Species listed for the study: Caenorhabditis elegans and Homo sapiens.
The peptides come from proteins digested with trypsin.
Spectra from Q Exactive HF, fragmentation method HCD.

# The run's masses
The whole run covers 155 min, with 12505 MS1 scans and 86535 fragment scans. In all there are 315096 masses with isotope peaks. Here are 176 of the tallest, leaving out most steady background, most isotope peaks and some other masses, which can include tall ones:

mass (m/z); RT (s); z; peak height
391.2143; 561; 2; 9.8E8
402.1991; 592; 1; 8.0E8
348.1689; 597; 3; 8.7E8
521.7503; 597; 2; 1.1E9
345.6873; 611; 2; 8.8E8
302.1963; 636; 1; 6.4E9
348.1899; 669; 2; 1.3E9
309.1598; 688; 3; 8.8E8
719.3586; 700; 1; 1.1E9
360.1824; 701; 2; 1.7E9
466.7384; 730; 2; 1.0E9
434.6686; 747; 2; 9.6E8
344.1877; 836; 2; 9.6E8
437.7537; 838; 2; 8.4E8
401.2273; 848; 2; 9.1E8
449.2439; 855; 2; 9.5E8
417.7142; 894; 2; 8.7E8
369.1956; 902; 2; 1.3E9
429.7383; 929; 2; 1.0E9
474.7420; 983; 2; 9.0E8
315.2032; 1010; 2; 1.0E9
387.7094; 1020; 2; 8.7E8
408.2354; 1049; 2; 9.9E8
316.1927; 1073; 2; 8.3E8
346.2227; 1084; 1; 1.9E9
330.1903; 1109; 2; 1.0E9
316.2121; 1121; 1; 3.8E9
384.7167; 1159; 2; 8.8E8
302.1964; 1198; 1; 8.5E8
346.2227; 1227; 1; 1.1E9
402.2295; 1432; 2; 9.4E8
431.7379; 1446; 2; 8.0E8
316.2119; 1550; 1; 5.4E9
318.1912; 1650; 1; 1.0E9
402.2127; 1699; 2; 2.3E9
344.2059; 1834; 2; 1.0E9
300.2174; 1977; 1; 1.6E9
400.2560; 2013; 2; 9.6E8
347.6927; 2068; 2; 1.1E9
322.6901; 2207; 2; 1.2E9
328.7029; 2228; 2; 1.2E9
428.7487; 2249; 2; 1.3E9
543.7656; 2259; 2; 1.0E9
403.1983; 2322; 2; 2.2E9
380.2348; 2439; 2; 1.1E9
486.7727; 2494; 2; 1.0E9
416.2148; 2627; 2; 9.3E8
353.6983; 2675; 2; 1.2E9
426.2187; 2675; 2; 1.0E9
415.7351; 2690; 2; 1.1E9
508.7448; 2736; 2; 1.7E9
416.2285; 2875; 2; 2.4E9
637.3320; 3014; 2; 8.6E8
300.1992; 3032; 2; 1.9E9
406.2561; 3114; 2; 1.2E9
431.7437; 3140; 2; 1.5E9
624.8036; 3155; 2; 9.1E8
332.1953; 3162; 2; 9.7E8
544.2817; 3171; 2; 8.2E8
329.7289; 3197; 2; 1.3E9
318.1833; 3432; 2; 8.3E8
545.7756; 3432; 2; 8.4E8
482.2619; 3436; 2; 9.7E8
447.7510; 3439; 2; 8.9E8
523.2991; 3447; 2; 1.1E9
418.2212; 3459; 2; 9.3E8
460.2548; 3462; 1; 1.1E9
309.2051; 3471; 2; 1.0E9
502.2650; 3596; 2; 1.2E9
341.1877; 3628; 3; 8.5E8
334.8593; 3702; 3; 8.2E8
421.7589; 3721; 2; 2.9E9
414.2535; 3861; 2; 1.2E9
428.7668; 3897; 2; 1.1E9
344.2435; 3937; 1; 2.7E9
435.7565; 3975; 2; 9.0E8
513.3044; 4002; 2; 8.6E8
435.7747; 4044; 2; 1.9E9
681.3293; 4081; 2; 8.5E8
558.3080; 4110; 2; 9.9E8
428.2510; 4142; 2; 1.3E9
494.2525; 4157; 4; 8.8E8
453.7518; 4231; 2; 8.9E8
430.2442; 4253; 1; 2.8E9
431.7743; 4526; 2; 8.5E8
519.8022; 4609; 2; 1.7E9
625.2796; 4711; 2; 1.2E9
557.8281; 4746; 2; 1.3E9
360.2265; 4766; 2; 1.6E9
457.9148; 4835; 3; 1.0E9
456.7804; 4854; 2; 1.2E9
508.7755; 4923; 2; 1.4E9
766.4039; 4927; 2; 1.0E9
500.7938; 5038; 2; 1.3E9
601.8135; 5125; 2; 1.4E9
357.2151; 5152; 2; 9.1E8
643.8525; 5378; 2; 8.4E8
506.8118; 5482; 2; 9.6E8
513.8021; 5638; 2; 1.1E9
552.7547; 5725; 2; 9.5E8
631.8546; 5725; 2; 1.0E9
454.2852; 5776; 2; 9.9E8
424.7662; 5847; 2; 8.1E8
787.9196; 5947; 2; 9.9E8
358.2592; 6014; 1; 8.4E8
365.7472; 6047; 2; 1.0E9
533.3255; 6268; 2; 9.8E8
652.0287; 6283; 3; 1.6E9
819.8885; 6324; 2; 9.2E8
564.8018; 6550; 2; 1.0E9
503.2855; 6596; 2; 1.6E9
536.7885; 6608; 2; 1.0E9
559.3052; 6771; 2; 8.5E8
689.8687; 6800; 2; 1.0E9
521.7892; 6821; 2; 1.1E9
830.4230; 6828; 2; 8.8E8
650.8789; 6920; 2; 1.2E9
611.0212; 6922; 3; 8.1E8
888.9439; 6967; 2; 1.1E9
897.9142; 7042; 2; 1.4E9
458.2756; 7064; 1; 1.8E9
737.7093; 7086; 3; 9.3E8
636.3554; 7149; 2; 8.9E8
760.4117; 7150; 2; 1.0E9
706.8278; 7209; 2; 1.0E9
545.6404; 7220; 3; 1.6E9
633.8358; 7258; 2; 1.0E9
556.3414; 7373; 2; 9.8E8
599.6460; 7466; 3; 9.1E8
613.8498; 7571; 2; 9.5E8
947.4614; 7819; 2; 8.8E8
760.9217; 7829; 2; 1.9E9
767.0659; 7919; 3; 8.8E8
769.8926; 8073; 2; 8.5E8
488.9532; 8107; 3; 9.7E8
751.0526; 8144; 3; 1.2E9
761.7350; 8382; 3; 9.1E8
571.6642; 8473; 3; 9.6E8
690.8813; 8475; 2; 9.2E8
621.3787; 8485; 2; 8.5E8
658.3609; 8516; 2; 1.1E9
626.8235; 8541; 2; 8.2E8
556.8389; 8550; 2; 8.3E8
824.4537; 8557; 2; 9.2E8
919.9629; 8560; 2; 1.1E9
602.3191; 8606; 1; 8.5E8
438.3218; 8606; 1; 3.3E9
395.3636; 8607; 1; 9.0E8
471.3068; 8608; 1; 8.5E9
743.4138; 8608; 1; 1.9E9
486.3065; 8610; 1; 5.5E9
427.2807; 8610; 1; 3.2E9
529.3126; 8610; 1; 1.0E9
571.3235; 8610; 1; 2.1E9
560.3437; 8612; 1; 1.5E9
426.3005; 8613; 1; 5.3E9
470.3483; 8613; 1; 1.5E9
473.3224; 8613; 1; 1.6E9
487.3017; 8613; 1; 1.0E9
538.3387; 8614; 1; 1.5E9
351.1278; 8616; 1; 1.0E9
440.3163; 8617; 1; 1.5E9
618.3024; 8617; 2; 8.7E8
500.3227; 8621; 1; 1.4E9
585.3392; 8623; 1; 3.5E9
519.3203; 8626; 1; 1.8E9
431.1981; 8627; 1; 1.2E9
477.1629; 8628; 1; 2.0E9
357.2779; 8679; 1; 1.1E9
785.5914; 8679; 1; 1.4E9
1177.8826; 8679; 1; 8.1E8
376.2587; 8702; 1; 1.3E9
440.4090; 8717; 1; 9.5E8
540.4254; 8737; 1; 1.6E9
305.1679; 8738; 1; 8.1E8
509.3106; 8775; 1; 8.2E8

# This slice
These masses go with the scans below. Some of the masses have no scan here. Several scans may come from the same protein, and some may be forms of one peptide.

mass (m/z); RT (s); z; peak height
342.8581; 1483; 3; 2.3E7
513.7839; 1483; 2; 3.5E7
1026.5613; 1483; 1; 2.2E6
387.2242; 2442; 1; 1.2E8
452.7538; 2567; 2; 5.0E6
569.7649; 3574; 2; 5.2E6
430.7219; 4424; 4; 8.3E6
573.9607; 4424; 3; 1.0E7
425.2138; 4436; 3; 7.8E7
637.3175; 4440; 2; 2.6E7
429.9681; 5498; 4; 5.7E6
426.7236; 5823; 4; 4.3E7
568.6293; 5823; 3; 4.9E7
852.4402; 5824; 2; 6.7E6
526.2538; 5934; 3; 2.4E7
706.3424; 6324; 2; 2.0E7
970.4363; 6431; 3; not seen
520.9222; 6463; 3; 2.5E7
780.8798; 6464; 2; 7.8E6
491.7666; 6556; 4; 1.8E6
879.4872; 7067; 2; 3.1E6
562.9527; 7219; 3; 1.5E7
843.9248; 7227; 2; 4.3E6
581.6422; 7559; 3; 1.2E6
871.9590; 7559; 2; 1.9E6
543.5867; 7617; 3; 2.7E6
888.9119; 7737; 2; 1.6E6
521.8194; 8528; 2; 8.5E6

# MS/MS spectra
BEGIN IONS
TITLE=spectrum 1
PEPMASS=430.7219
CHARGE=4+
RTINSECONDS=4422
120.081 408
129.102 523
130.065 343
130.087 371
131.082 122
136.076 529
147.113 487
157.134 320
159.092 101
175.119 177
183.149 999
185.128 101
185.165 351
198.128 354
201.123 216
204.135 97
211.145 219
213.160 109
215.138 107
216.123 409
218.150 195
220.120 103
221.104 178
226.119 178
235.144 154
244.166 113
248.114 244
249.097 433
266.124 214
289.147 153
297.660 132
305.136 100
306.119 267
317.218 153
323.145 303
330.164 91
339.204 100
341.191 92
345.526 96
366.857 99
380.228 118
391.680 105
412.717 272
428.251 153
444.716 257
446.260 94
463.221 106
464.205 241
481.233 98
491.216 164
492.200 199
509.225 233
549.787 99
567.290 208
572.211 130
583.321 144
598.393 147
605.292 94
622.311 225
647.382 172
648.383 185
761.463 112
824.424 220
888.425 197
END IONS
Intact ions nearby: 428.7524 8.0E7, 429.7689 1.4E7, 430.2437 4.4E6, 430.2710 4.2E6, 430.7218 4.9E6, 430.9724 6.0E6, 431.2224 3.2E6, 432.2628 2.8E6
Putative peptide: QHGWLPISAM(+15.99)HEVAK [secure, 99%]
Protein: Probable NADH dehydrogenase [ubiquinone] flavoprotein 2, mitochondrial (nduv-2, Q20719)
Fragment matches: {"y_1": 147.113, "y_2": 218.150, "y_3": 317.218, "y_4": 446.260, "y_5": 583.321, "y_8": 888.425, "y_8++": 444.716, "y_10++": 549.787, "y_10+++": 366.857, "b_2": 266.124, "b_3": 323.145, "b_4": 509.225, "b_5": 622.311, "y_1-H2O": 129.102, "y_1-NH3": 130.087, "y_2-NH3": 201.123, "y_4-H2O": 428.251, "y_8-CH4SO": 824.424, "y_8-CH4SO++": 412.717, "b_2-H2O": 248.114, "b_2-NH3": 249.097, "b_3-H2O": 305.136, "b_3-NH3": 306.119, "b_4-H2O": 491.216, "b_4-NH3": 492.200, "a_4": 481.233, "W immonium": 159.092}

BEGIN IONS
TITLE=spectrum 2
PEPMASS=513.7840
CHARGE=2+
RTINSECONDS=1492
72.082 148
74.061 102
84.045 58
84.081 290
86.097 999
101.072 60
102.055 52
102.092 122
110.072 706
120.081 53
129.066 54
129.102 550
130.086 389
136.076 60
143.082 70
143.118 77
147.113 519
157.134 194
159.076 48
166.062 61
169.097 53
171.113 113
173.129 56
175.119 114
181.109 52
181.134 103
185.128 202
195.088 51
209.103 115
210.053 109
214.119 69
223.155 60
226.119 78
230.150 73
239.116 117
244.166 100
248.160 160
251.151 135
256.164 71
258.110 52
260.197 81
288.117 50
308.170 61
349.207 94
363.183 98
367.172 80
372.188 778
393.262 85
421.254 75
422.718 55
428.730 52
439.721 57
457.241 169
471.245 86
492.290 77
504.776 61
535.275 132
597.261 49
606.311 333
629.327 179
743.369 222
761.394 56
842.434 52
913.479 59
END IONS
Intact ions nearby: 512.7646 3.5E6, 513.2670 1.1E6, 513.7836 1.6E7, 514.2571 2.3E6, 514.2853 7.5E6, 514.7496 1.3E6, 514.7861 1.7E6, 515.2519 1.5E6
Putative peptide: LGIHAGETTK [secure, 99%]
Protein: Probable NADH dehydrogenase [ubiquinone] flavoprotein 2, mitochondrial (nduv-2, Q20719)
Fragment matches: {"y_1": 147.113, "y_2": 248.160, "y_3": 349.207, "y_5": 535.275, "y_6": 606.311, "y_7": 743.369, "y_7++": 372.188, "y_8++": 428.730, "y_9": 913.479, "y_9++": 457.241, "b_2": 171.113, "b_4": 421.254, "b_5": 492.290, "y_1-H2O": 129.102, "y_1-NH3": 130.086, "y_2-H2O": 230.150, "y_7-H2O++": 363.183, "b_8-H2O": 761.394, "a_2": 143.118, "a_4": 393.262, "prec-H2O++": 504.776, "AG-CO internal": 101.072, "AG internal": 129.066, "HA-CO internal": 181.109, "HA internal": 209.103, "IH-CO internal": 223.155, "IH internal": 251.151, "AGE internal": 258.110, "GET internal": 288.117, "GIH internal": 308.170, "T immonium": 74.061, "E-H2O immonium": 84.045, "K-NH3 immonium": 84.081, "L/I immonium": 86.097, "E immonium": 102.055, "H immonium": 110.072}

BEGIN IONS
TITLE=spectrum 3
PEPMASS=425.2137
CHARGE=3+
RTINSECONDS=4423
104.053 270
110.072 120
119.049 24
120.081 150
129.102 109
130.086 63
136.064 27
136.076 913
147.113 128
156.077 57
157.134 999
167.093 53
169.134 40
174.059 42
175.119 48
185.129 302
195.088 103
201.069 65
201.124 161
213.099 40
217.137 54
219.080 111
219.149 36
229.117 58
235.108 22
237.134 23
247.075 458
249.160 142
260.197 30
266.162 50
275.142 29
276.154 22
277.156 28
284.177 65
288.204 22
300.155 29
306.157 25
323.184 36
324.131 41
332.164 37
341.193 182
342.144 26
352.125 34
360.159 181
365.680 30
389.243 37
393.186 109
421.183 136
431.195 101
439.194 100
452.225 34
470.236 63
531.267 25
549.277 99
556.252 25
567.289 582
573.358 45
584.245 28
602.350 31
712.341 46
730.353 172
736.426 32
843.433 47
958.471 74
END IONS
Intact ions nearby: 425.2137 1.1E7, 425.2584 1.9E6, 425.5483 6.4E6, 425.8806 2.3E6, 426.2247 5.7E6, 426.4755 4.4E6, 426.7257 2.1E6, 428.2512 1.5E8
Putative peptide: AIMDIYPEGHK [secure, 99%]
Protein: Probable NADH dehydrogenase [ubiquinone] flavoprotein 2, mitochondrial (nduv-2, Q20719)
Fragment matches: {"y_1": 147.113, "y_3": 341.193, "y_4": 470.236, "y_5": 567.289, "y_6": 730.353, "y_6++": 365.680, "y_7": 843.433, "y_8": 958.471, "b_2": 185.129, "b_4": 431.195, "y_1-H2O": 129.102, "y_1-NH3": 130.086, "y_2-H2O": 266.162, "y_3-H2O": 323.184, "y_4-H2O": 452.225, "y_5-H2O": 549.277, "y_5-H2O++": 275.142, "y_6-H2O": 712.341, "a_2": 157.134, "GH-CO internal": 167.093, "GH internal": 195.088, "DI-CO internal": 201.124, "MD-CO internal": 219.080, "DI internal": 229.117, "MD internal": 247.075, "IY-CO internal": 249.160, "IY internal": 277.156, "EGH internal": 324.131, "IMD internal": 360.159, "PEGH internal": 421.183, "M immonium": 104.053, "H immonium": 110.072, "Y immonium": 136.076}

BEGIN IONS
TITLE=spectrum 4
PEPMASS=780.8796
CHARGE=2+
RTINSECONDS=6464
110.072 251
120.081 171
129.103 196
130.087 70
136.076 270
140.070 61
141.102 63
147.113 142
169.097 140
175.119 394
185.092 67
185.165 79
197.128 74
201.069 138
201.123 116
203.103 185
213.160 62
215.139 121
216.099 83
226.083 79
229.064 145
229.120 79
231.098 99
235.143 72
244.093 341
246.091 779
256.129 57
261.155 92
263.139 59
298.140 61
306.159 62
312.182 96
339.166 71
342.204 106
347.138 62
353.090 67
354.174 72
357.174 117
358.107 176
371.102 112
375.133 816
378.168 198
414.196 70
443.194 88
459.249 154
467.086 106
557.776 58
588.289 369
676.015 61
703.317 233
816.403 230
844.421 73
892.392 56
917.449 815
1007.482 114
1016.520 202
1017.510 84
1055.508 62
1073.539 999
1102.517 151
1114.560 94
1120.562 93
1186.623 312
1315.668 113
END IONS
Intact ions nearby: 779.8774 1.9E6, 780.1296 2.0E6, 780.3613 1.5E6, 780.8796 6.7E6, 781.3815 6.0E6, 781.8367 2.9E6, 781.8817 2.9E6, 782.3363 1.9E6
Putative peptide: MNELGVTIDEFHR [secure, 99%]
Protein: GOLD domain-containing protein (tmed-1, Q21336)
Fragment matches: {"y_1": 175.119, "y_2": 312.182, "y_3": 459.249, "y_4": 588.289, "y_5": 703.317, "y_6": 816.403, "y_7": 917.449, "y_8": 1016.520, "y_9": 1073.539, "y_10": 1186.623, "y_11": 1315.668, "b_2": 246.091, "b_3": 375.133, "b_10": 1102.517, "b_2-NH3": 229.064, "b_3-NH3": 358.107, "a_3": 347.138, "TI-H2O internal": 197.128, "VT internal": 201.123, "TI internal": 215.139, "NE-CO internal": 216.099, "NE-H2O internal": 226.083, "ID internal": 229.120, "NE internal": 244.093, "NELG internal": 414.196, "H immonium": 110.072, "F immonium": 120.081}

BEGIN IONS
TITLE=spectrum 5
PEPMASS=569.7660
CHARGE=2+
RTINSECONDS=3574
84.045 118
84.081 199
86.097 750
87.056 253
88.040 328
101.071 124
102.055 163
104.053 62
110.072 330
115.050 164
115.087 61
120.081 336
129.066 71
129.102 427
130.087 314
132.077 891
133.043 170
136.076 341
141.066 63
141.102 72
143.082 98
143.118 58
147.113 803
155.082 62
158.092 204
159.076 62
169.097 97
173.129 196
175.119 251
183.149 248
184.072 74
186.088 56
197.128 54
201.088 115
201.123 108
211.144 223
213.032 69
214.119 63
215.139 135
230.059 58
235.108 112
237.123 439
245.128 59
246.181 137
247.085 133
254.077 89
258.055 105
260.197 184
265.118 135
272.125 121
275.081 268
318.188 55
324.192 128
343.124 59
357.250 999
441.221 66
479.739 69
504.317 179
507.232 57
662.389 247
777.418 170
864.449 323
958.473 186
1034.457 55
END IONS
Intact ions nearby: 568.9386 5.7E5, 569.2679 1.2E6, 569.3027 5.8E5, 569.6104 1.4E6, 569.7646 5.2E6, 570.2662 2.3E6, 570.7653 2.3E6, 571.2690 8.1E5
Putative peptide: NC(+57.02)SN(+0.98)GTFPIK [secure, 99%]
Protein: Eukaryotic translation initiation factor 2 subunit 1 (eif-2alpha, Q9BKU3)
Fragment matches: {"y_1": 147.113, "y_2": 260.197, "y_3": 357.250, "y_4": 504.317, "y_6": 662.389, "y_7": 777.418, "y_8": 864.449, "b_2": 275.081, "y_1-H2O": 129.102, "y_1-NH3": 130.087, "b_2-NH3": 258.055, "a_1": 87.056, "a_2": 247.085, "GT-H2O internal": 141.066, "GT internal": 159.076, "PI-CO internal": 183.149, "PI internal": 211.144, "FP internal": 245.128, "K-NH3 immonium": 84.081, "L/I immonium": 86.097, "F immonium": 120.081, "C(cam) immonium": 133.043}

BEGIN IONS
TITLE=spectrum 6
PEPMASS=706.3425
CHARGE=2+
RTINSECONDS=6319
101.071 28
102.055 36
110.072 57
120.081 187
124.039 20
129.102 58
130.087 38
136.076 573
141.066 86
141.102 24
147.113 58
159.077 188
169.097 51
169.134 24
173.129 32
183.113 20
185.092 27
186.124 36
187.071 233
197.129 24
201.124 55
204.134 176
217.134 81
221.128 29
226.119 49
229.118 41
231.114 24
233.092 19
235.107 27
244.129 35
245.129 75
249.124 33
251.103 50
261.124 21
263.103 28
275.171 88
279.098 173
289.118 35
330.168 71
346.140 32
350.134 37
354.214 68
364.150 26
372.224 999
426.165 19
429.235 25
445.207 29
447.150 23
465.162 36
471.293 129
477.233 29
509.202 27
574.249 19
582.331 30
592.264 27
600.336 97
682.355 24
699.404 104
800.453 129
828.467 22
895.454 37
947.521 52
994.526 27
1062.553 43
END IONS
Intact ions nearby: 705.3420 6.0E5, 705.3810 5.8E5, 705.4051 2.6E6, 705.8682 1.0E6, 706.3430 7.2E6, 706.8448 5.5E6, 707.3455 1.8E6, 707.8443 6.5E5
Putative peptide: GEYDFTVEVPAGK [secure, 99%]
Protein: GOLD domain-containing protein (tmed-1, Q21336)
Fragment matches: {"y_1": 147.113, "y_2": 204.134, "y_3": 275.171, "y_4": 372.224, "y_5": 471.293, "y_6": 600.336, "y_7": 699.404, "y_8": 800.453, "y_9": 947.521, "y_10": 1062.553, "b_2": 187.071, "b_3": 350.134, "b_4": 465.162, "y_1-H2O": 129.102, "y_1-NH3": 130.087, "y_2-H2O": 186.124, "y_4-H2O": 354.214, "y_6-H2O": 582.331, "b_4-H2O": 447.150, "a_2": 159.077, "PA-CO internal": 141.102, "PA internal": 169.097, "VP-CO internal": 169.134, "TV-CO internal": 173.129, "TV-H2O internal": 183.113, "VP internal": 197.129, "TV internal": 201.124, "FT-CO internal": 221.128, "PAG internal": 226.119, "VE internal": 229.118, "FT-H2O internal": 231.114, "DF-CO internal": 235.107, "FT internal": 249.124, "YD-CO internal": 251.103, "DF internal": 263.103, "YD internal": 279.098, "TVE internal": 330.168, "DFT-H2O internal": 346.140, "DFT internal": 364.150, "YDF internal": 426.165, "TVEV internal": 429.235, "FTVE internal": 477.233, "E immonium": 102.055, "F immonium": 120.081, "Y immonium": 136.076}

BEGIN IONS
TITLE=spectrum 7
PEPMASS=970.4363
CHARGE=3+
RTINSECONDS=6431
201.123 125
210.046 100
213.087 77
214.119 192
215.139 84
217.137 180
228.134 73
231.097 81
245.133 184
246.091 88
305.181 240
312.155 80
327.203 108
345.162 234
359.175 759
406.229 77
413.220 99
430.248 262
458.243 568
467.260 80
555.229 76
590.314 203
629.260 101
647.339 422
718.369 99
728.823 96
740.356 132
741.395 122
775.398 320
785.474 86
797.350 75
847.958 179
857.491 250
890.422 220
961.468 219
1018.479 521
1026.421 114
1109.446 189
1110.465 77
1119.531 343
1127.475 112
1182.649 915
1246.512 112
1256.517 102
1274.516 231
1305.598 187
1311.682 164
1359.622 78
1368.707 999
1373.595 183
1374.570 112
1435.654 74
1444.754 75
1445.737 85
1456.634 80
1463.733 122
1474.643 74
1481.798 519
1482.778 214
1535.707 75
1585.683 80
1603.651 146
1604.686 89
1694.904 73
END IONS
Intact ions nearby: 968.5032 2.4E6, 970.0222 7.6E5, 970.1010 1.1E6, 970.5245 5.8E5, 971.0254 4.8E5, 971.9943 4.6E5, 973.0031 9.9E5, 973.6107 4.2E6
Putative peptide: ELSGSHADNDTFVTEWTGADGAGPSTSAK selected as M+1 [secure, 99%]
Protein: AAA domain-containing protein (CELE_F16B12.6, Q93520)
Fragment matches: {"y_3": 305.181, "y_4": 406.229, "y_6": 590.314, "y_7": 647.339, "y_8": 718.369, "y_9": 775.398, "y_10": 890.422, "y_11": 961.468, "y_12": 1018.479, "y_13": 1119.531, "y_14": 1305.598, "y_16": 1535.707, "b_8": 797.350, "b_10": 1026.421, "b_11": 1127.475, "b_12": 1274.516, "b_13": 1373.595, "b_14": 1474.643, "y_2-NH3": 201.123, "b_3-H2O": 312.155, "b_11-H2O": 1109.446, "b_11-H2O++": 555.229, "b_12-H2O": 1256.517, "b_12-NH3++": 629.260, "b_14-H2O": 1456.634, "b_14-H2O++": 728.823, "b_15-H2O": 1585.683, "a_2": 215.139}

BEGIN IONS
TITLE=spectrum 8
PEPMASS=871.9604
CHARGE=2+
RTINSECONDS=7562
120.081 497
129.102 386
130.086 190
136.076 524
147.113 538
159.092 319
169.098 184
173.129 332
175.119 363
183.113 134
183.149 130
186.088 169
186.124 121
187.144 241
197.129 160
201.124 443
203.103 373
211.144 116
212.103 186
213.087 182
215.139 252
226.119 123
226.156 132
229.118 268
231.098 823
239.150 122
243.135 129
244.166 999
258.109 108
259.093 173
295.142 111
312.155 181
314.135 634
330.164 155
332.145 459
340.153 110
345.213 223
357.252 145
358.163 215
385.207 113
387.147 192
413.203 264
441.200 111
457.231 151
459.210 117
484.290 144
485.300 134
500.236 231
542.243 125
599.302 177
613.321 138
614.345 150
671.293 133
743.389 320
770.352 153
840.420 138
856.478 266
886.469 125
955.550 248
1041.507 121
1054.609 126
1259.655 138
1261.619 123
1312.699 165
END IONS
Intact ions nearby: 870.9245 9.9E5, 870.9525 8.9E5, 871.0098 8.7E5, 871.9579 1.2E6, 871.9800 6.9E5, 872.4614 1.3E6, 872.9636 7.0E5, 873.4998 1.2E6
Putative peptide: TETVEEVVIEEQIPK [secure, 99%]
Protein: AAA domain-containing protein (CELE_F16B12.6, Q93520)
Fragment matches: {"y_1": 147.113, "y_2": 244.166, "y_3": 357.252, "y_4": 485.300, "y_5": 614.345, "y_6": 743.389, "y_7": 856.478, "y_8": 955.550, "y_9": 1054.609, "y_11": 1312.699, "b_2": 231.098, "b_3": 332.145, "y_1-H2O": 129.102, "y_1-NH3": 130.086, "y_2-H2O": 226.156, "b_2-H2O": 213.087, "b_3-H2O": 314.135, "b_4-H2O": 413.203, "b_5-H2O": 542.243, "b_6-H2O": 671.293, "b_7-H2O": 770.352, "a_2": 203.103, "TV-CO internal": 173.129, "TV-H2O internal": 183.113, "IP-CO internal": 183.149, "TV internal": 201.124, "IP internal": 211.144, "IE-CO internal": 215.139, "VE internal": 229.118, "IE internal": 243.135, "EQ internal": 258.109, "EE internal": 259.093, "ETV-H2O internal": 312.155, "ETV internal": 330.164, "VEE-H2O internal": 340.153, "VEE internal": 358.163, "VEEV internal": 457.231, "ETVE internal": 459.210, "IEEQ internal": 500.236}

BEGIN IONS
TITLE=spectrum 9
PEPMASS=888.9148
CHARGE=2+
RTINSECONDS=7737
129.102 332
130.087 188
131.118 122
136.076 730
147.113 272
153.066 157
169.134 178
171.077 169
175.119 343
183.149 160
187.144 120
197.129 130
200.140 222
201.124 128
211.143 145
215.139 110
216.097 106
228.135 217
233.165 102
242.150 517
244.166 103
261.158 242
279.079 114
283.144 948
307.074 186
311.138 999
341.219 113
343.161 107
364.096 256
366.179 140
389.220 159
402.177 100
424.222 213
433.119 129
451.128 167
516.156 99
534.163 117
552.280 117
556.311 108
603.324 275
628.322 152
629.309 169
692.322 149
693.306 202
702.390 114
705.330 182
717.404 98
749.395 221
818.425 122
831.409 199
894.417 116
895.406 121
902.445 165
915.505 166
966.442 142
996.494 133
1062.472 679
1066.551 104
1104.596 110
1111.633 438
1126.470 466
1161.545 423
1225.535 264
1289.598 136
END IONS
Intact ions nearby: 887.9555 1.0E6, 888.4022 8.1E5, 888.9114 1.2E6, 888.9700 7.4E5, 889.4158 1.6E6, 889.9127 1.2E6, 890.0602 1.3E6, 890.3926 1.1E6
Putative peptide: no reliable match

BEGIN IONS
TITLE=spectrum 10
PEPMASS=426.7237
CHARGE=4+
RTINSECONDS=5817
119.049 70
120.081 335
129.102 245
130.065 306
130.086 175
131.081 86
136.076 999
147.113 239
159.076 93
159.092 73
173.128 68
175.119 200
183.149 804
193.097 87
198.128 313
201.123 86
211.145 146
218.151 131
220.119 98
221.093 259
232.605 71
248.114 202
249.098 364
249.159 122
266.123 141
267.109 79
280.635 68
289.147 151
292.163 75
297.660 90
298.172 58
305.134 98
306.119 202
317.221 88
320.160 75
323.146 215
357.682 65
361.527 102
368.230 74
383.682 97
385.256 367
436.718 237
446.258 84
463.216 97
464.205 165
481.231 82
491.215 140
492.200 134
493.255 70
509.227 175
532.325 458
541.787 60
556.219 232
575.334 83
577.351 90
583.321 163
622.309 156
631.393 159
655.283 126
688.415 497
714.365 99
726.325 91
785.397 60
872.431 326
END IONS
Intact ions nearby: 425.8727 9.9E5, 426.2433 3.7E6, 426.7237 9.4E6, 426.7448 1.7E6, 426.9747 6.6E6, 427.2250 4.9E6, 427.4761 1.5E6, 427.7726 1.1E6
Against scan 1, the neutral mass is about 15.99 Da lighter. Shared peaks include scan 1's b_3, b_4, b_5, y_1, y_2, y_3, y_4 and y_5. Shifted by that mass, divided by the ion's charge: that scan's y_8 to 872.431, y_8++ to 436.718, y_10++ to 541.787, y_10+++ to 361.527.
Putative peptide: QHGWLPISAMHEVAK [secure, 99%]
Protein: Probable NADH dehydrogenase [ubiquinone] flavoprotein 2, mitochondrial (nduv-2, Q20719)
Fragment matches: {"y_1": 147.113, "y_2": 218.151, "y_3": 317.221, "y_4": 446.258, "y_5": 583.321, "y_5++": 292.163, "y_6": 714.365, "y_6++": 357.682, "y_7": 785.397, "y_8": 872.431, "y_8++": 436.718, "y_9++": 493.255, "y_10++": 541.787, "y_10+++": 361.527, "b_2": 266.123, "b_3": 323.146, "b_4": 509.227, "b_5": 622.309, "b_12+++": 463.216, "y_1-H2O": 129.102, "y_1-NH3": 130.086, "y_2-NH3": 201.123, "b_2-H2O": 248.114, "b_2-NH3": 249.098, "b_3-H2O": 305.134, "b_3-NH3": 306.119, "b_4-H2O": 491.215, "b_4-NH3": 492.200, "a_4": 481.231, "W immonium": 159.092}

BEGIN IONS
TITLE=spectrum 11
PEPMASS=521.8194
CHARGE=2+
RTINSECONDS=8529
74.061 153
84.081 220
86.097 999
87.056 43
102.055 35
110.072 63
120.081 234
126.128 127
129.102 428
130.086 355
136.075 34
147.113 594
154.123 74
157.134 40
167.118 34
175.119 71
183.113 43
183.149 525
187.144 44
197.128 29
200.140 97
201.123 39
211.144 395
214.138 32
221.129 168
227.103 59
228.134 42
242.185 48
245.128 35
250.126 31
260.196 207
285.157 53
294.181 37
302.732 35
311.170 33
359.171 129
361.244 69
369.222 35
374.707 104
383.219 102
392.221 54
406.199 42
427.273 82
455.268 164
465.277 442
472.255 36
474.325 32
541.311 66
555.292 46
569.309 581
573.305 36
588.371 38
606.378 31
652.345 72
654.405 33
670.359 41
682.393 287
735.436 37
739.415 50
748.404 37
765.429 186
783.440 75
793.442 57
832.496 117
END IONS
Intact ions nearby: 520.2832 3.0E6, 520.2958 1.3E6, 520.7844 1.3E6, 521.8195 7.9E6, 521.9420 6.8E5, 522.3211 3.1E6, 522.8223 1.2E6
Putative peptide: VQMLPLTLK [favoured, 65%]
Protein: Ectopic P granules protein 5 (epg-5, Q18892), if the peptide is right
Fragment matches: {"y_1": 147.113, "y_2": 260.196, "y_3": 361.244, "y_4": 474.325, "b_2": 228.134, "b_3": 359.171, "b_4": 472.255, "b_5": 569.309, "b_6": 682.393, "b_7": 783.440, "y_1-H2O": 129.102, "y_1-NH3": 130.086, "y_2-H2O": 242.185, "b_7-H2O": 765.429, "a_2": 200.140, "a_5": 541.311, "LP-CO internal": 183.149, "LP internal": 211.144, "MLPL internal": 455.268, "T immonium": 74.061, "K-NH3 immonium": 84.081, "L/I immonium": 86.097}

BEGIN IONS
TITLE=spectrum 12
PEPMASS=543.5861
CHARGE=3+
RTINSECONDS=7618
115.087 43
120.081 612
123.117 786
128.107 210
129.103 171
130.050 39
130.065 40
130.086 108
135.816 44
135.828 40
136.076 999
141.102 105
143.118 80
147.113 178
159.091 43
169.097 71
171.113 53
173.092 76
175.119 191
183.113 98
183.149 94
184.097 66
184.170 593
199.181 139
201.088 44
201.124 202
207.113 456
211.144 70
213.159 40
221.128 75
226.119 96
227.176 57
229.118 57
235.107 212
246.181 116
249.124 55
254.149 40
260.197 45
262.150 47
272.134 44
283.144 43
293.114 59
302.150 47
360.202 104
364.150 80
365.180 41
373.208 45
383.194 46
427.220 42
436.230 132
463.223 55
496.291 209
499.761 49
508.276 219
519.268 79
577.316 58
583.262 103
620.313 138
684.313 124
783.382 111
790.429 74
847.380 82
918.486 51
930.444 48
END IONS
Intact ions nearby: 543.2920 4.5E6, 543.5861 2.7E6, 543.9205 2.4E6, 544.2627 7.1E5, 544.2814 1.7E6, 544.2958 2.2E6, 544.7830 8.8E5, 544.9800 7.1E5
Putative peptide: AYEVATFYTM(+15.99)FNR [secure, 99%]
Protein: Probable NADH dehydrogenase [ubiquinone] flavoprotein 2, mitochondrial (nduv-2, Q20719)
Fragment matches: {"y_1": 175.119, "y_3": 436.230, "y_4": 583.262, "y_5": 684.313, "y_6": 847.380, "b_2": 235.107, "b_3": 364.150, "b_4": 463.223, "y_2-NH3": 272.134, "y_4-CH4SO": 519.268, "y_5-CH4SO": 620.313, "y_6-CH4SO": 783.382, "y_7-CH4SO": 930.444, "a_2": 207.113, "F immonium": 120.081, "Y immonium": 136.076}

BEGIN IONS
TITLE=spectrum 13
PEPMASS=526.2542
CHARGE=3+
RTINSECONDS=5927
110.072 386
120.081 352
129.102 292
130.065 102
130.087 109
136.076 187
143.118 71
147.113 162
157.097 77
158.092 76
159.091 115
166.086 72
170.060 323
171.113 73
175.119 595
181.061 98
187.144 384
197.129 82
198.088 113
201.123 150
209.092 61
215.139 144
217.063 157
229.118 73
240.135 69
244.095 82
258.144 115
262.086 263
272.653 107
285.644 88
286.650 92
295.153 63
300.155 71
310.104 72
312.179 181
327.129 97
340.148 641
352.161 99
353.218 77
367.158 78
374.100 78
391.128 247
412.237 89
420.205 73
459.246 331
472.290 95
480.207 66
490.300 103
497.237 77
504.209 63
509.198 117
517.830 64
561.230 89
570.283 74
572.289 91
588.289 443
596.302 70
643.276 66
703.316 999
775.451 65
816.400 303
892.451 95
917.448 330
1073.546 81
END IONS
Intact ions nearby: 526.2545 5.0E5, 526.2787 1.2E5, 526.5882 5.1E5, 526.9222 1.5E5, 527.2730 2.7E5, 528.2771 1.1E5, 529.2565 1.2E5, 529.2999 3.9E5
Relative to scan 4, this peptide measures about 16.00 Da heavier. The peaks in common include scan 4's y_1, y_2, y_3, y_4, y_5, y_6, y_7 and y_9. Shifted by that mass: that scan's b_2 to 262.086, b_3 to 391.128.
Putative peptide: M(+15.99)NELGVTIDEFHR [secure, 99%]
Protein: GOLD domain-containing protein (tmed-1, Q21336)
Fragment matches: {"y_1": 175.119, "y_2": 312.179, "y_3": 459.246, "y_4": 588.289, "y_5": 703.316, "y_5++": 352.161, "y_6": 816.400, "y_7": 917.448, "y_9": 1073.546, "b_2": 262.086, "b_3": 391.128, "b_4": 504.209, "b_5": 561.230, "y_1-NH3": 158.092, "y_2-NH3": 295.153, "y_4-H2O": 570.283, "y_4-H2O++": 285.644, "b_2-CH4SO": 198.088, "b_3-CH4SO": 327.129, "b_3-NH3": 374.100, "b_5-CH4SO": 497.237, "b_6-CH4SO": 596.302, "b_6-NH3": 643.276, "GV-CO internal": 129.102, "LG-CO internal": 143.118, "GV internal": 157.097, "LG internal": 171.113, "TI-CO internal": 187.144, "TI-H2O internal": 197.129, "VT internal": 201.123, "TI internal": 215.139, "ID internal": 229.118, "GVT-H2O internal": 240.135, "NE internal": 244.095, "GVT internal": 258.144, "ELG internal": 300.155, "H immonium": 110.072, "F immonium": 120.081}

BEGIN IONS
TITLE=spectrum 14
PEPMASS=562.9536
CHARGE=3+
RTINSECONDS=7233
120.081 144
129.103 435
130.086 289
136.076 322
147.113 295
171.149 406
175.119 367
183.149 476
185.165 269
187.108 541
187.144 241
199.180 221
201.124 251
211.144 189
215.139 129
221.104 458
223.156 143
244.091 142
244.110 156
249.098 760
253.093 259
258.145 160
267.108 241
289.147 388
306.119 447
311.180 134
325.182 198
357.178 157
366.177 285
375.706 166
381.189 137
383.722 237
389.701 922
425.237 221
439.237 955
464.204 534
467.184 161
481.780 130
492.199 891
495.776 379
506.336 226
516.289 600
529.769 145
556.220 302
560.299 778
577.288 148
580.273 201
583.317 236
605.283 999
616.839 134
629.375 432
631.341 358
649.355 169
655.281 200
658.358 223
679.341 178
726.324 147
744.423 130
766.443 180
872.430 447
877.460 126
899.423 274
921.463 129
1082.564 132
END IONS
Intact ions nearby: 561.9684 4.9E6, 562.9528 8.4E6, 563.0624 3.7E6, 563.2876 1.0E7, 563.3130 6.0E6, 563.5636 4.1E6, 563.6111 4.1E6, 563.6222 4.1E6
Relative to scan 10, this peptide measures about 17.03 Da lighter. Shared peaks include scan 10's y_1, y_5 and y_8. Moved by the same mass: scan 10's b_2 to 249.098, b_3 to 306.119, b_4 to 492.199, b_5 to 605.283.
Putative peptide: (-17.03)-QHGWLPISAMHEVAK [secure, 99%]
Protein: Probable NADH dehydrogenase [ubiquinone] flavoprotein 2, mitochondrial (nduv-2, Q20719)
Fragment matches: {"y_1": 147.113, "y_5": 583.317, "y_8": 872.430, "y_10": 1082.564, "b_2": 249.098, "b_3": 306.119, "b_4": 492.199, "b_5": 605.283, "y_1-H2O": 129.103, "y_1-NH3": 130.086, "y_2-NH3": 201.124, "a_2": 221.104, "a_4": 464.204, "a_5": 577.288, "HEV internal": 366.177}

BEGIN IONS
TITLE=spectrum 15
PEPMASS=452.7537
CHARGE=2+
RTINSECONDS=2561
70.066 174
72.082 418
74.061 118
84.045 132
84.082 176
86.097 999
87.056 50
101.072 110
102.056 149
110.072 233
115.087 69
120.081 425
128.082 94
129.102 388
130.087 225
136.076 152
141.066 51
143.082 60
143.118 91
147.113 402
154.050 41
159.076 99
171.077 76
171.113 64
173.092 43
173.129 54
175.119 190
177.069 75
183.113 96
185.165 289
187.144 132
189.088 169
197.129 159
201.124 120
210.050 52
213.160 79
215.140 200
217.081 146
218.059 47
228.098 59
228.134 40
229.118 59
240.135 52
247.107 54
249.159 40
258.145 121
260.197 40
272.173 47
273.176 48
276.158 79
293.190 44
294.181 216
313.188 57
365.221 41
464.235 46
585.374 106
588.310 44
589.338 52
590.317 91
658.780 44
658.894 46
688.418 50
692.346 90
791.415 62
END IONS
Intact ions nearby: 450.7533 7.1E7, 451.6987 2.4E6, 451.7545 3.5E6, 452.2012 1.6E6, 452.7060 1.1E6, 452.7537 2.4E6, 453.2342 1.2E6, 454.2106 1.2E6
Putative peptide: IVDISTEK [favoured, 80%]
Protein: phosphorylase kinase (CELE_Y50D7A.3, Q9N3L4), if the peptide is right
Fragment matches: {"y_1": 147.113, "y_2": 276.158, "y_4": 464.235, "y_6": 692.346, "y_7": 791.415, "b_2": 213.160, "y_1-H2O": 129.102, "y_1-NH3": 130.087, "y_2-H2O": 258.145, "a_2": 185.165, "V immonium": 72.082, "T immonium": 74.061, "E-H2O immonium": 84.045, "K-NH3 immonium": 84.082, "L/I immonium": 86.097, "E immonium": 102.056}

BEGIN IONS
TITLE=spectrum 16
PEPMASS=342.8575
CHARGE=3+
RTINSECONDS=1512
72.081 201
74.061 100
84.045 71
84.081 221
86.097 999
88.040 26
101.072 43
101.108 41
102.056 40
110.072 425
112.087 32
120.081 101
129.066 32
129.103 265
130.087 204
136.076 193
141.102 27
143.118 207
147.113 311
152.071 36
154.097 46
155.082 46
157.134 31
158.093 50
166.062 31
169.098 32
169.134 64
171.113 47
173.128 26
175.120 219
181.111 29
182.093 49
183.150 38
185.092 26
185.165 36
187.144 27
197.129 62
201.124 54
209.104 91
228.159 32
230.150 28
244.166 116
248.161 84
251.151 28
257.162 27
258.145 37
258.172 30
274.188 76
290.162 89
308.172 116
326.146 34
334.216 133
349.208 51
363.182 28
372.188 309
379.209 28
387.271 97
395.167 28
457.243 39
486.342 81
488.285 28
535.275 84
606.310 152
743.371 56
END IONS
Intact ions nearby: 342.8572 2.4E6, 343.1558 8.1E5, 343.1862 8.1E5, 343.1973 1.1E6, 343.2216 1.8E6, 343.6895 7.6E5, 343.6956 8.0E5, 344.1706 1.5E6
The same neutral mass as scan 2, in a different charge state and at about the same time. Shared peaks include that scan's y_1, y_2, y_3, y_5, y_6, y_7, y_7++ and y_9++.
Putative peptide: LGIHAGETTK [secure, 99%]
Protein: Probable NADH dehydrogenase [ubiquinone] flavoprotein 2, mitochondrial (nduv-2, Q20719)
Fragment matches: {"y_1": 147.113, "y_1++": 74.061, "y_2": 248.161, "y_3": 349.208, "y_5": 535.275, "y_6": 606.310, "y_7": 743.371, "y_7++": 372.188, "y_9++": 457.243, "b_2": 171.113, "y_1-H2O": 129.103, "y_1-NH3": 130.087, "y_2-H2O": 230.150, "y_7-H2O++": 363.182, "a_2": 143.118, "AG-CO internal": 101.072, "AG internal": 129.066, "HA internal": 209.104, "IH internal": 251.151, "GIH internal": 308.172, "GIHA internal": 379.209, "HAGE internal": 395.167, "E-H2O immonium": 84.045, "K-NH3 immonium": 84.081, "L/I immonium": 86.097, "K immonium": 101.108, "E immonium": 102.056, "H immonium": 110.072}

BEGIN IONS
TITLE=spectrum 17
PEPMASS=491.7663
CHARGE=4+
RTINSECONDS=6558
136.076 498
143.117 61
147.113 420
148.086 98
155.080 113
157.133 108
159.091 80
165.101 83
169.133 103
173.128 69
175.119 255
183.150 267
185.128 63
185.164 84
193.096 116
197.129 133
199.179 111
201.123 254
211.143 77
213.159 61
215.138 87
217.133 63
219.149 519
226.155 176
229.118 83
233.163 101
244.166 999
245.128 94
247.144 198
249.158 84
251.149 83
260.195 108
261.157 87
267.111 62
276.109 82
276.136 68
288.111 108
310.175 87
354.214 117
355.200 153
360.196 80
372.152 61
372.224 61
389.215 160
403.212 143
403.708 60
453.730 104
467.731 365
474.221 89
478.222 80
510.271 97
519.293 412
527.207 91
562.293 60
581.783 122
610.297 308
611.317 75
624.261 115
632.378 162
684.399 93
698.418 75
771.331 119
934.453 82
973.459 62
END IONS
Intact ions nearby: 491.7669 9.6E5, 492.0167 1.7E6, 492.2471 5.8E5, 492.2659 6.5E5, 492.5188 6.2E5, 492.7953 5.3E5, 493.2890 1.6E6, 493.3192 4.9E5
Putative peptide: FVQHVGHEIDGLIFQPK [secure, 99%]
Protein: mRNA-capping enzyme (cel-1, Q17607)
Fragment matches: {"y_1": 147.113, "y_2": 244.166, "y_3": 372.224, "y_4": 519.293, "y_5": 632.378, "b_2": 247.144, "b_7++": 403.212, "b_8": 934.453, "b_8++": 467.731, "b_10++": 581.783, "b_11++": 610.297, "y_2-H2O": 226.155, "y_3-H2O": 354.214, "y_3-NH3": 355.200, "a_2": 219.149, "ID-CO internal": 201.123, "ID internal": 229.118, "HE internal": 267.111, "FQ internal": 276.136}

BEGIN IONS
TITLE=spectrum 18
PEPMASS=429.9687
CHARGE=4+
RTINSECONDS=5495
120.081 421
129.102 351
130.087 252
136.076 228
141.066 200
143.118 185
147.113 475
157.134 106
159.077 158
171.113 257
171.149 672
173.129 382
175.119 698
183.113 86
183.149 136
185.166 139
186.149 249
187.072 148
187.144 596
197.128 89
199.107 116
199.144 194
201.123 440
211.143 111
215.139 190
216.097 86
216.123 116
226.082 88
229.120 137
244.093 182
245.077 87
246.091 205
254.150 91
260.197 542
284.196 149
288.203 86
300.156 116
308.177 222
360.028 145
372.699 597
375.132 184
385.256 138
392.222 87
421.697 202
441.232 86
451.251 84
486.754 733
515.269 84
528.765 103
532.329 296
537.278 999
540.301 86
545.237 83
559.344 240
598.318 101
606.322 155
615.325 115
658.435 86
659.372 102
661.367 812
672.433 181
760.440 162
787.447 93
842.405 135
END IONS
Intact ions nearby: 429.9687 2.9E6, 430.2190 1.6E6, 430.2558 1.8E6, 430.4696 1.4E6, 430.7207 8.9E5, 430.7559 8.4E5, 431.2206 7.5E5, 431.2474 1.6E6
Compared with scan 4, this peptide measures about 156.10 Da heavier. Shared peaks include that scan's b_2, b_3 and y_1.
Putative peptide: MNELGVTIDEFHRR [secure, 99%]
Protein: GOLD domain-containing protein (tmed-1, Q21336)
Fragment matches: {"y_1": 175.119, "y_4++": 308.177, "y_5++": 372.699, "y_7++": 486.754, "y_8++": 537.278, "y_10++": 615.325, "b_2": 246.091, "b_3": 375.132, "b_5": 545.237, "y_3-NH3": 451.251, "y_4-NH3": 598.318, "y_6-NH3++": 421.697, "y_8-NH3++": 528.765, "y_10-H2O++": 606.322, "ELG internal": 300.156, "FHR internal": 441.232, "F immonium": 120.081}

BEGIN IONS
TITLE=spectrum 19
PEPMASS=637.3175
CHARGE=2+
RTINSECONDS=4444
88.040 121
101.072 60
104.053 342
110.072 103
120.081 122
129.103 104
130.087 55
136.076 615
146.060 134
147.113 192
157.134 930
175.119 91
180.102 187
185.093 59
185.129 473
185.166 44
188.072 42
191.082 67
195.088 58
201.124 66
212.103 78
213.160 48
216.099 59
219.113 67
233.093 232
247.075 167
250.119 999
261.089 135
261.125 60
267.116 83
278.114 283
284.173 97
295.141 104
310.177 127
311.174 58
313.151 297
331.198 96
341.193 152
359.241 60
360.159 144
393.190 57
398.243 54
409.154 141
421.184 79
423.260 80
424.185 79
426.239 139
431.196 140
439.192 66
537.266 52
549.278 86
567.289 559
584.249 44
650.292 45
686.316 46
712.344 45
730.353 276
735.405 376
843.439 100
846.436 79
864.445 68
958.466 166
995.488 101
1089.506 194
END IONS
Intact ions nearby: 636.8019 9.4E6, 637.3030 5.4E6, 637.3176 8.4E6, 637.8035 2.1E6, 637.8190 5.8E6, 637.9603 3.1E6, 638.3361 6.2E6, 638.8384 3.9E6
Same neutral mass as scan 3, at another charge and at about the same time. Recurring here: that scan's b_2, b_4, y_1, y_3, y_5, y_6, y_7 and y_8.
Putative peptide: AIMDIYPEGHK [secure, 99%]
Protein: Probable NADH dehydrogenase [ubiquinone] flavoprotein 2, mitochondrial (nduv-2, Q20719)
Fragment matches: {"y_1": 147.113, "y_2": 284.173, "y_3": 341.193, "y_5": 567.289, "y_6": 730.353, "y_7": 843.439, "y_8": 958.466, "y_9": 1089.506, "b_2": 185.129, "b_4": 431.196, "y_1-H2O": 129.103, "y_1-NH3": 130.087, "y_5-H2O": 549.278, "y_6-H2O": 712.344, "a_2": 157.134, "GH internal": 195.088, "MD internal": 247.075, "YP internal": 261.125, "IMD internal": 360.159, "PEGH internal": 421.184, "D immonium": 88.040, "M immonium": 104.053, "H immonium": 110.072, "Y immonium": 136.076}
Probably mixed in: NYMEPSQIYK/2 at m/z 636.80, with b_2 278.114, y_2 310.177, b_3 409.154, y_3 423.260, y_6 735.405, y_7 864.445, y_8 995.488

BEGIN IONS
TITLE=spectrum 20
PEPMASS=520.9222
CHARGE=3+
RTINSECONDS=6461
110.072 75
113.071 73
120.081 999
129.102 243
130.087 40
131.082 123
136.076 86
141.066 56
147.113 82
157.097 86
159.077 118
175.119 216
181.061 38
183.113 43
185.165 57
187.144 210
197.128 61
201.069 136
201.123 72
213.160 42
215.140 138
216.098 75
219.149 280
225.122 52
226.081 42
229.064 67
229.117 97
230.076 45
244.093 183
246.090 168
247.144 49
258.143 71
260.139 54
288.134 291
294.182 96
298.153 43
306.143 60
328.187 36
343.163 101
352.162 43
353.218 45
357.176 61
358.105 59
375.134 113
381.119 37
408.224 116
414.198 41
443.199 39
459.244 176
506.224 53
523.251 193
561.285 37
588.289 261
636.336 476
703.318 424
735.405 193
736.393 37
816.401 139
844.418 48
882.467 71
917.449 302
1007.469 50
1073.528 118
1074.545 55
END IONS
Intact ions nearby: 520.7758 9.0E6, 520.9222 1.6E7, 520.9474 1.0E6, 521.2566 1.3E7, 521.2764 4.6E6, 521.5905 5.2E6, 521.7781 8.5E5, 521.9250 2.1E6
Same neutral mass as scan 4, in a different charge state and at about the same time. The peaks in common include that scan's b_3, y_1, y_3, y_4, y_5, y_6, y_7 and y_9.
Putative peptide: MNELGVTIDEFHR [secure, 99%]
Protein: GOLD domain-containing protein (tmed-1, Q21336)
Fragment matches: {"y_1": 175.119, "y_3": 459.244, "y_4": 588.289, "y_5": 703.318, "y_5++": 352.162, "y_6": 816.401, "y_7": 917.449, "y_9": 1073.528, "b_2": 246.090, "b_3": 375.134, "b_2-NH3": 229.064, "b_3-NH3": 358.105, "GV-CO internal": 129.102, "GV internal": 157.097, "VT-H2O internal": 183.113, "TI-CO internal": 187.144, "TI-H2O internal": 197.128, "VT internal": 201.123, "TI internal": 215.140, "NE-CO internal": 216.098, "NE-H2O internal": 226.081, "ID internal": 229.117, "NE internal": 244.093, "GVT internal": 258.143, "NEL internal": 357.176, "NELG internal": 414.198, "H immonium": 110.072, "F immonium": 120.081}
Probably mixed in: GTFVLDNFK/2 at m/z 520.78, with y_1 147.113, b_2 159.077, y_2 294.182, b_3 306.143, y_3 408.224, y_4 523.251, y_5 636.336, y_6 735.405

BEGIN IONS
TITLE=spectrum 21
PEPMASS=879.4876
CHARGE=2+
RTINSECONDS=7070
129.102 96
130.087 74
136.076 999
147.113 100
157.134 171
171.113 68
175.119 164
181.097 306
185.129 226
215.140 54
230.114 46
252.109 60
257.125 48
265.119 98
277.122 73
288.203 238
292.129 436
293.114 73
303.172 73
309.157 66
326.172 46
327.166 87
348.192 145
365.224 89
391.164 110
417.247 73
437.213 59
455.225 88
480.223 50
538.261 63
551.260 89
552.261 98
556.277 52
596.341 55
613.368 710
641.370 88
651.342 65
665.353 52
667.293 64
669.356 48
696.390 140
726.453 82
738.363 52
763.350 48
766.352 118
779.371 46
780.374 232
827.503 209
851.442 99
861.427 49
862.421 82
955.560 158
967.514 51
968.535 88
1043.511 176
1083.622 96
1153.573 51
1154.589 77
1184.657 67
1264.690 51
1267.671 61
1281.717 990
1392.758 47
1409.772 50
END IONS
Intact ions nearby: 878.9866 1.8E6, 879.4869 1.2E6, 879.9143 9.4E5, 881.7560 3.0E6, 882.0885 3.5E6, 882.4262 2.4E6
Putative peptide: ALYQPTQQTIPVEIR selected as M+1 [secure, 99%]
Protein: Ectopic P granules protein 5 (epg-5, Q18892)
Fragment matches: {"y_1": 175.119, "y_2": 288.203, "y_3": 417.247, "y_5": 613.368, "y_6": 726.453, "y_7": 827.503, "y_8": 955.560, "y_9": 1083.622, "y_10": 1184.657, "y_11": 1281.717, "y_12": 1409.772, "b_2": 185.129, "b_3": 348.192, "y_5-NH3": 596.341, "y_11-NH3": 1264.690, "y_12-NH3": 1392.758, "y_12-H2O++": 696.390, "b_5-NH3": 556.277, "a_2": 157.134, "TI internal": 215.140, "TQ internal": 230.114, "QQ internal": 257.125, "YQ internal": 292.129, "QPT-H2O internal": 309.157, "PVE internal": 326.172, "QPT internal": 327.166, "QPTQ internal": 455.225, "PTQQTI internal": 669.356, "Y immonium": 136.076}

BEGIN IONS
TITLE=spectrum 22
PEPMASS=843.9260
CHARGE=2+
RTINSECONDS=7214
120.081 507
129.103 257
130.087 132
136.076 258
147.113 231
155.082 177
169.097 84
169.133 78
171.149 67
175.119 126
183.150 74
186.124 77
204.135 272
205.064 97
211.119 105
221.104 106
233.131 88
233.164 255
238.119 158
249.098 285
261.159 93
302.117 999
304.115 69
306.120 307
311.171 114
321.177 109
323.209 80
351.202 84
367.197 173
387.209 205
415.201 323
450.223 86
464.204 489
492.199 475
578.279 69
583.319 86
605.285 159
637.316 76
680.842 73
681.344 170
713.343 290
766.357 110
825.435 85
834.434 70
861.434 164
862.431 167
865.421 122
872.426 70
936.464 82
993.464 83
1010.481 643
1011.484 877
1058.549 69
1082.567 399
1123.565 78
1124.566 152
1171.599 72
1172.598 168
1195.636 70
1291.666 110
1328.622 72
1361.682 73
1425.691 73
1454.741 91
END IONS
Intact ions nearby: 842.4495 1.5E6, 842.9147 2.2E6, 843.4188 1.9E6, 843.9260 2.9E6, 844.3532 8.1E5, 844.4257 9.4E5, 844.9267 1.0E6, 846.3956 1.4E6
The same neutral mass as scan 14, in a different charge state and at about the same time. The peaks in common include that scan's b_2, b_3, b_4, b_5, y_1, y_5, y_8 and y_10.
Putative peptide: (-17.03)-QHGWLPISAMHEVAK [secure, 99%]
Protein: Probable NADH dehydrogenase [ubiquinone] flavoprotein 2, mitochondrial (nduv-2, Q20719)
Fragment matches: {"y_1": 147.113, "y_5": 583.319, "y_8": 872.426, "y_10": 1082.567, "b_2": 249.098, "b_3": 306.120, "b_4": 492.199, "b_5": 605.285, "y_1-H2O": 129.103, "y_1-NH3": 130.087, "a_2": 221.104, "a_4": 464.204}

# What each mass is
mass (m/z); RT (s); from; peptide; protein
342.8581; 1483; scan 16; LGIHAGETTK; nduv-2
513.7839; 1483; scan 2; LGIHAGETTK; nduv-2
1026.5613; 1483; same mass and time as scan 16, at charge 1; LGIHAGETTK; nduv-2
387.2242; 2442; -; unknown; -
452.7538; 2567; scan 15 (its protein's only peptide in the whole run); IVDISTEK (uncertain); phosphorylase kinase (Q9N3L4), if the peptide is right (rests on one peptide)
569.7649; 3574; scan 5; NC(+57.02)SN(+0.98)GTFPIK; eif-2alpha
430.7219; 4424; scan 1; QHGWLPISAM(+15.99)HEVAK; nduv-2
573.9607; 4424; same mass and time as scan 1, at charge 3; QHGWLPISAM(+15.99)HEVAK; nduv-2
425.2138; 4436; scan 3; AIMDIYPEGHK; nduv-2
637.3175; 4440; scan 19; AIMDIYPEGHK; nduv-2
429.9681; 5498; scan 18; MNELGVTIDEFHRR; tmed-1
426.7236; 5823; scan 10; QHGWLPISAMHEVAK; nduv-2
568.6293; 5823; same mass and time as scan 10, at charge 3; QHGWLPISAMHEVAK; nduv-2
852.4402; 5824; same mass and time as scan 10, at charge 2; QHGWLPISAMHEVAK; nduv-2
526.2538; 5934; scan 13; M(+15.99)NELGVTIDEFHR; tmed-1
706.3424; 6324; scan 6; GEYDFTVEVPAGK; tmed-1
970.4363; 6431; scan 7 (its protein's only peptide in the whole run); ELSGSHADNDTFVTEWTGADGAGPSTSAK selected as M+1; AAA domain-containing protein (Q93520) (rests on one peptide)
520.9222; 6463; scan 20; MNELGVTIDEFHR; tmed-1
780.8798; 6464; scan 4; MNELGVTIDEFHR; tmed-1
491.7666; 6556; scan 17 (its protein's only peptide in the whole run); FVQHVGHEIDGLIFQPK; cel-1 (rests on one peptide)
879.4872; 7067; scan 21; ALYQPTQQTIPVEIR selected as M+1; epg-5
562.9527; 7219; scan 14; (-17.03)-QHGWLPISAMHEVAK; nduv-2
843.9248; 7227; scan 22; (-17.03)-QHGWLPISAMHEVAK; nduv-2
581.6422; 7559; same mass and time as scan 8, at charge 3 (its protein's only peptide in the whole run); TETVEEVVIEEQIPK; AAA domain-containing protein (Q93520) (rests on one peptide)
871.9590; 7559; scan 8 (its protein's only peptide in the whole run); TETVEEVVIEEQIPK; AAA domain-containing protein (Q93520) (rests on one peptide)
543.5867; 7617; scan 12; AYEVATFYTM(+15.99)FNR; nduv-2
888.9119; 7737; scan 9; unknown; -
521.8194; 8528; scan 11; VQMLPLTLK (uncertain); epg-5, if the peptide is right

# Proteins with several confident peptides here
- Scans 1, 2, 3, 10, 12, 14, 16, 19 and 22: 4 peptides of Probable NADH dehydrogenase [ubiquinone] flavoprotein 2, mitochondrial (nduv-2, Q20719). These scans cover residues 54-64, 78-92, 101-113 and 145-154 of its 239 residues.
- Scans 4, 6, 13, 18 and 20: 3 peptides of GOLD domain-containing protein (tmed-1, Q21336). These scans cover residues 21-33 and 143-156 of its 234 residues.
- Scans 7 and 8: 2 peptides of AAA domain-containing protein (CELE_F16B12.6, Q93520). These scans cover residues 1188-1231 of its 1392 residues.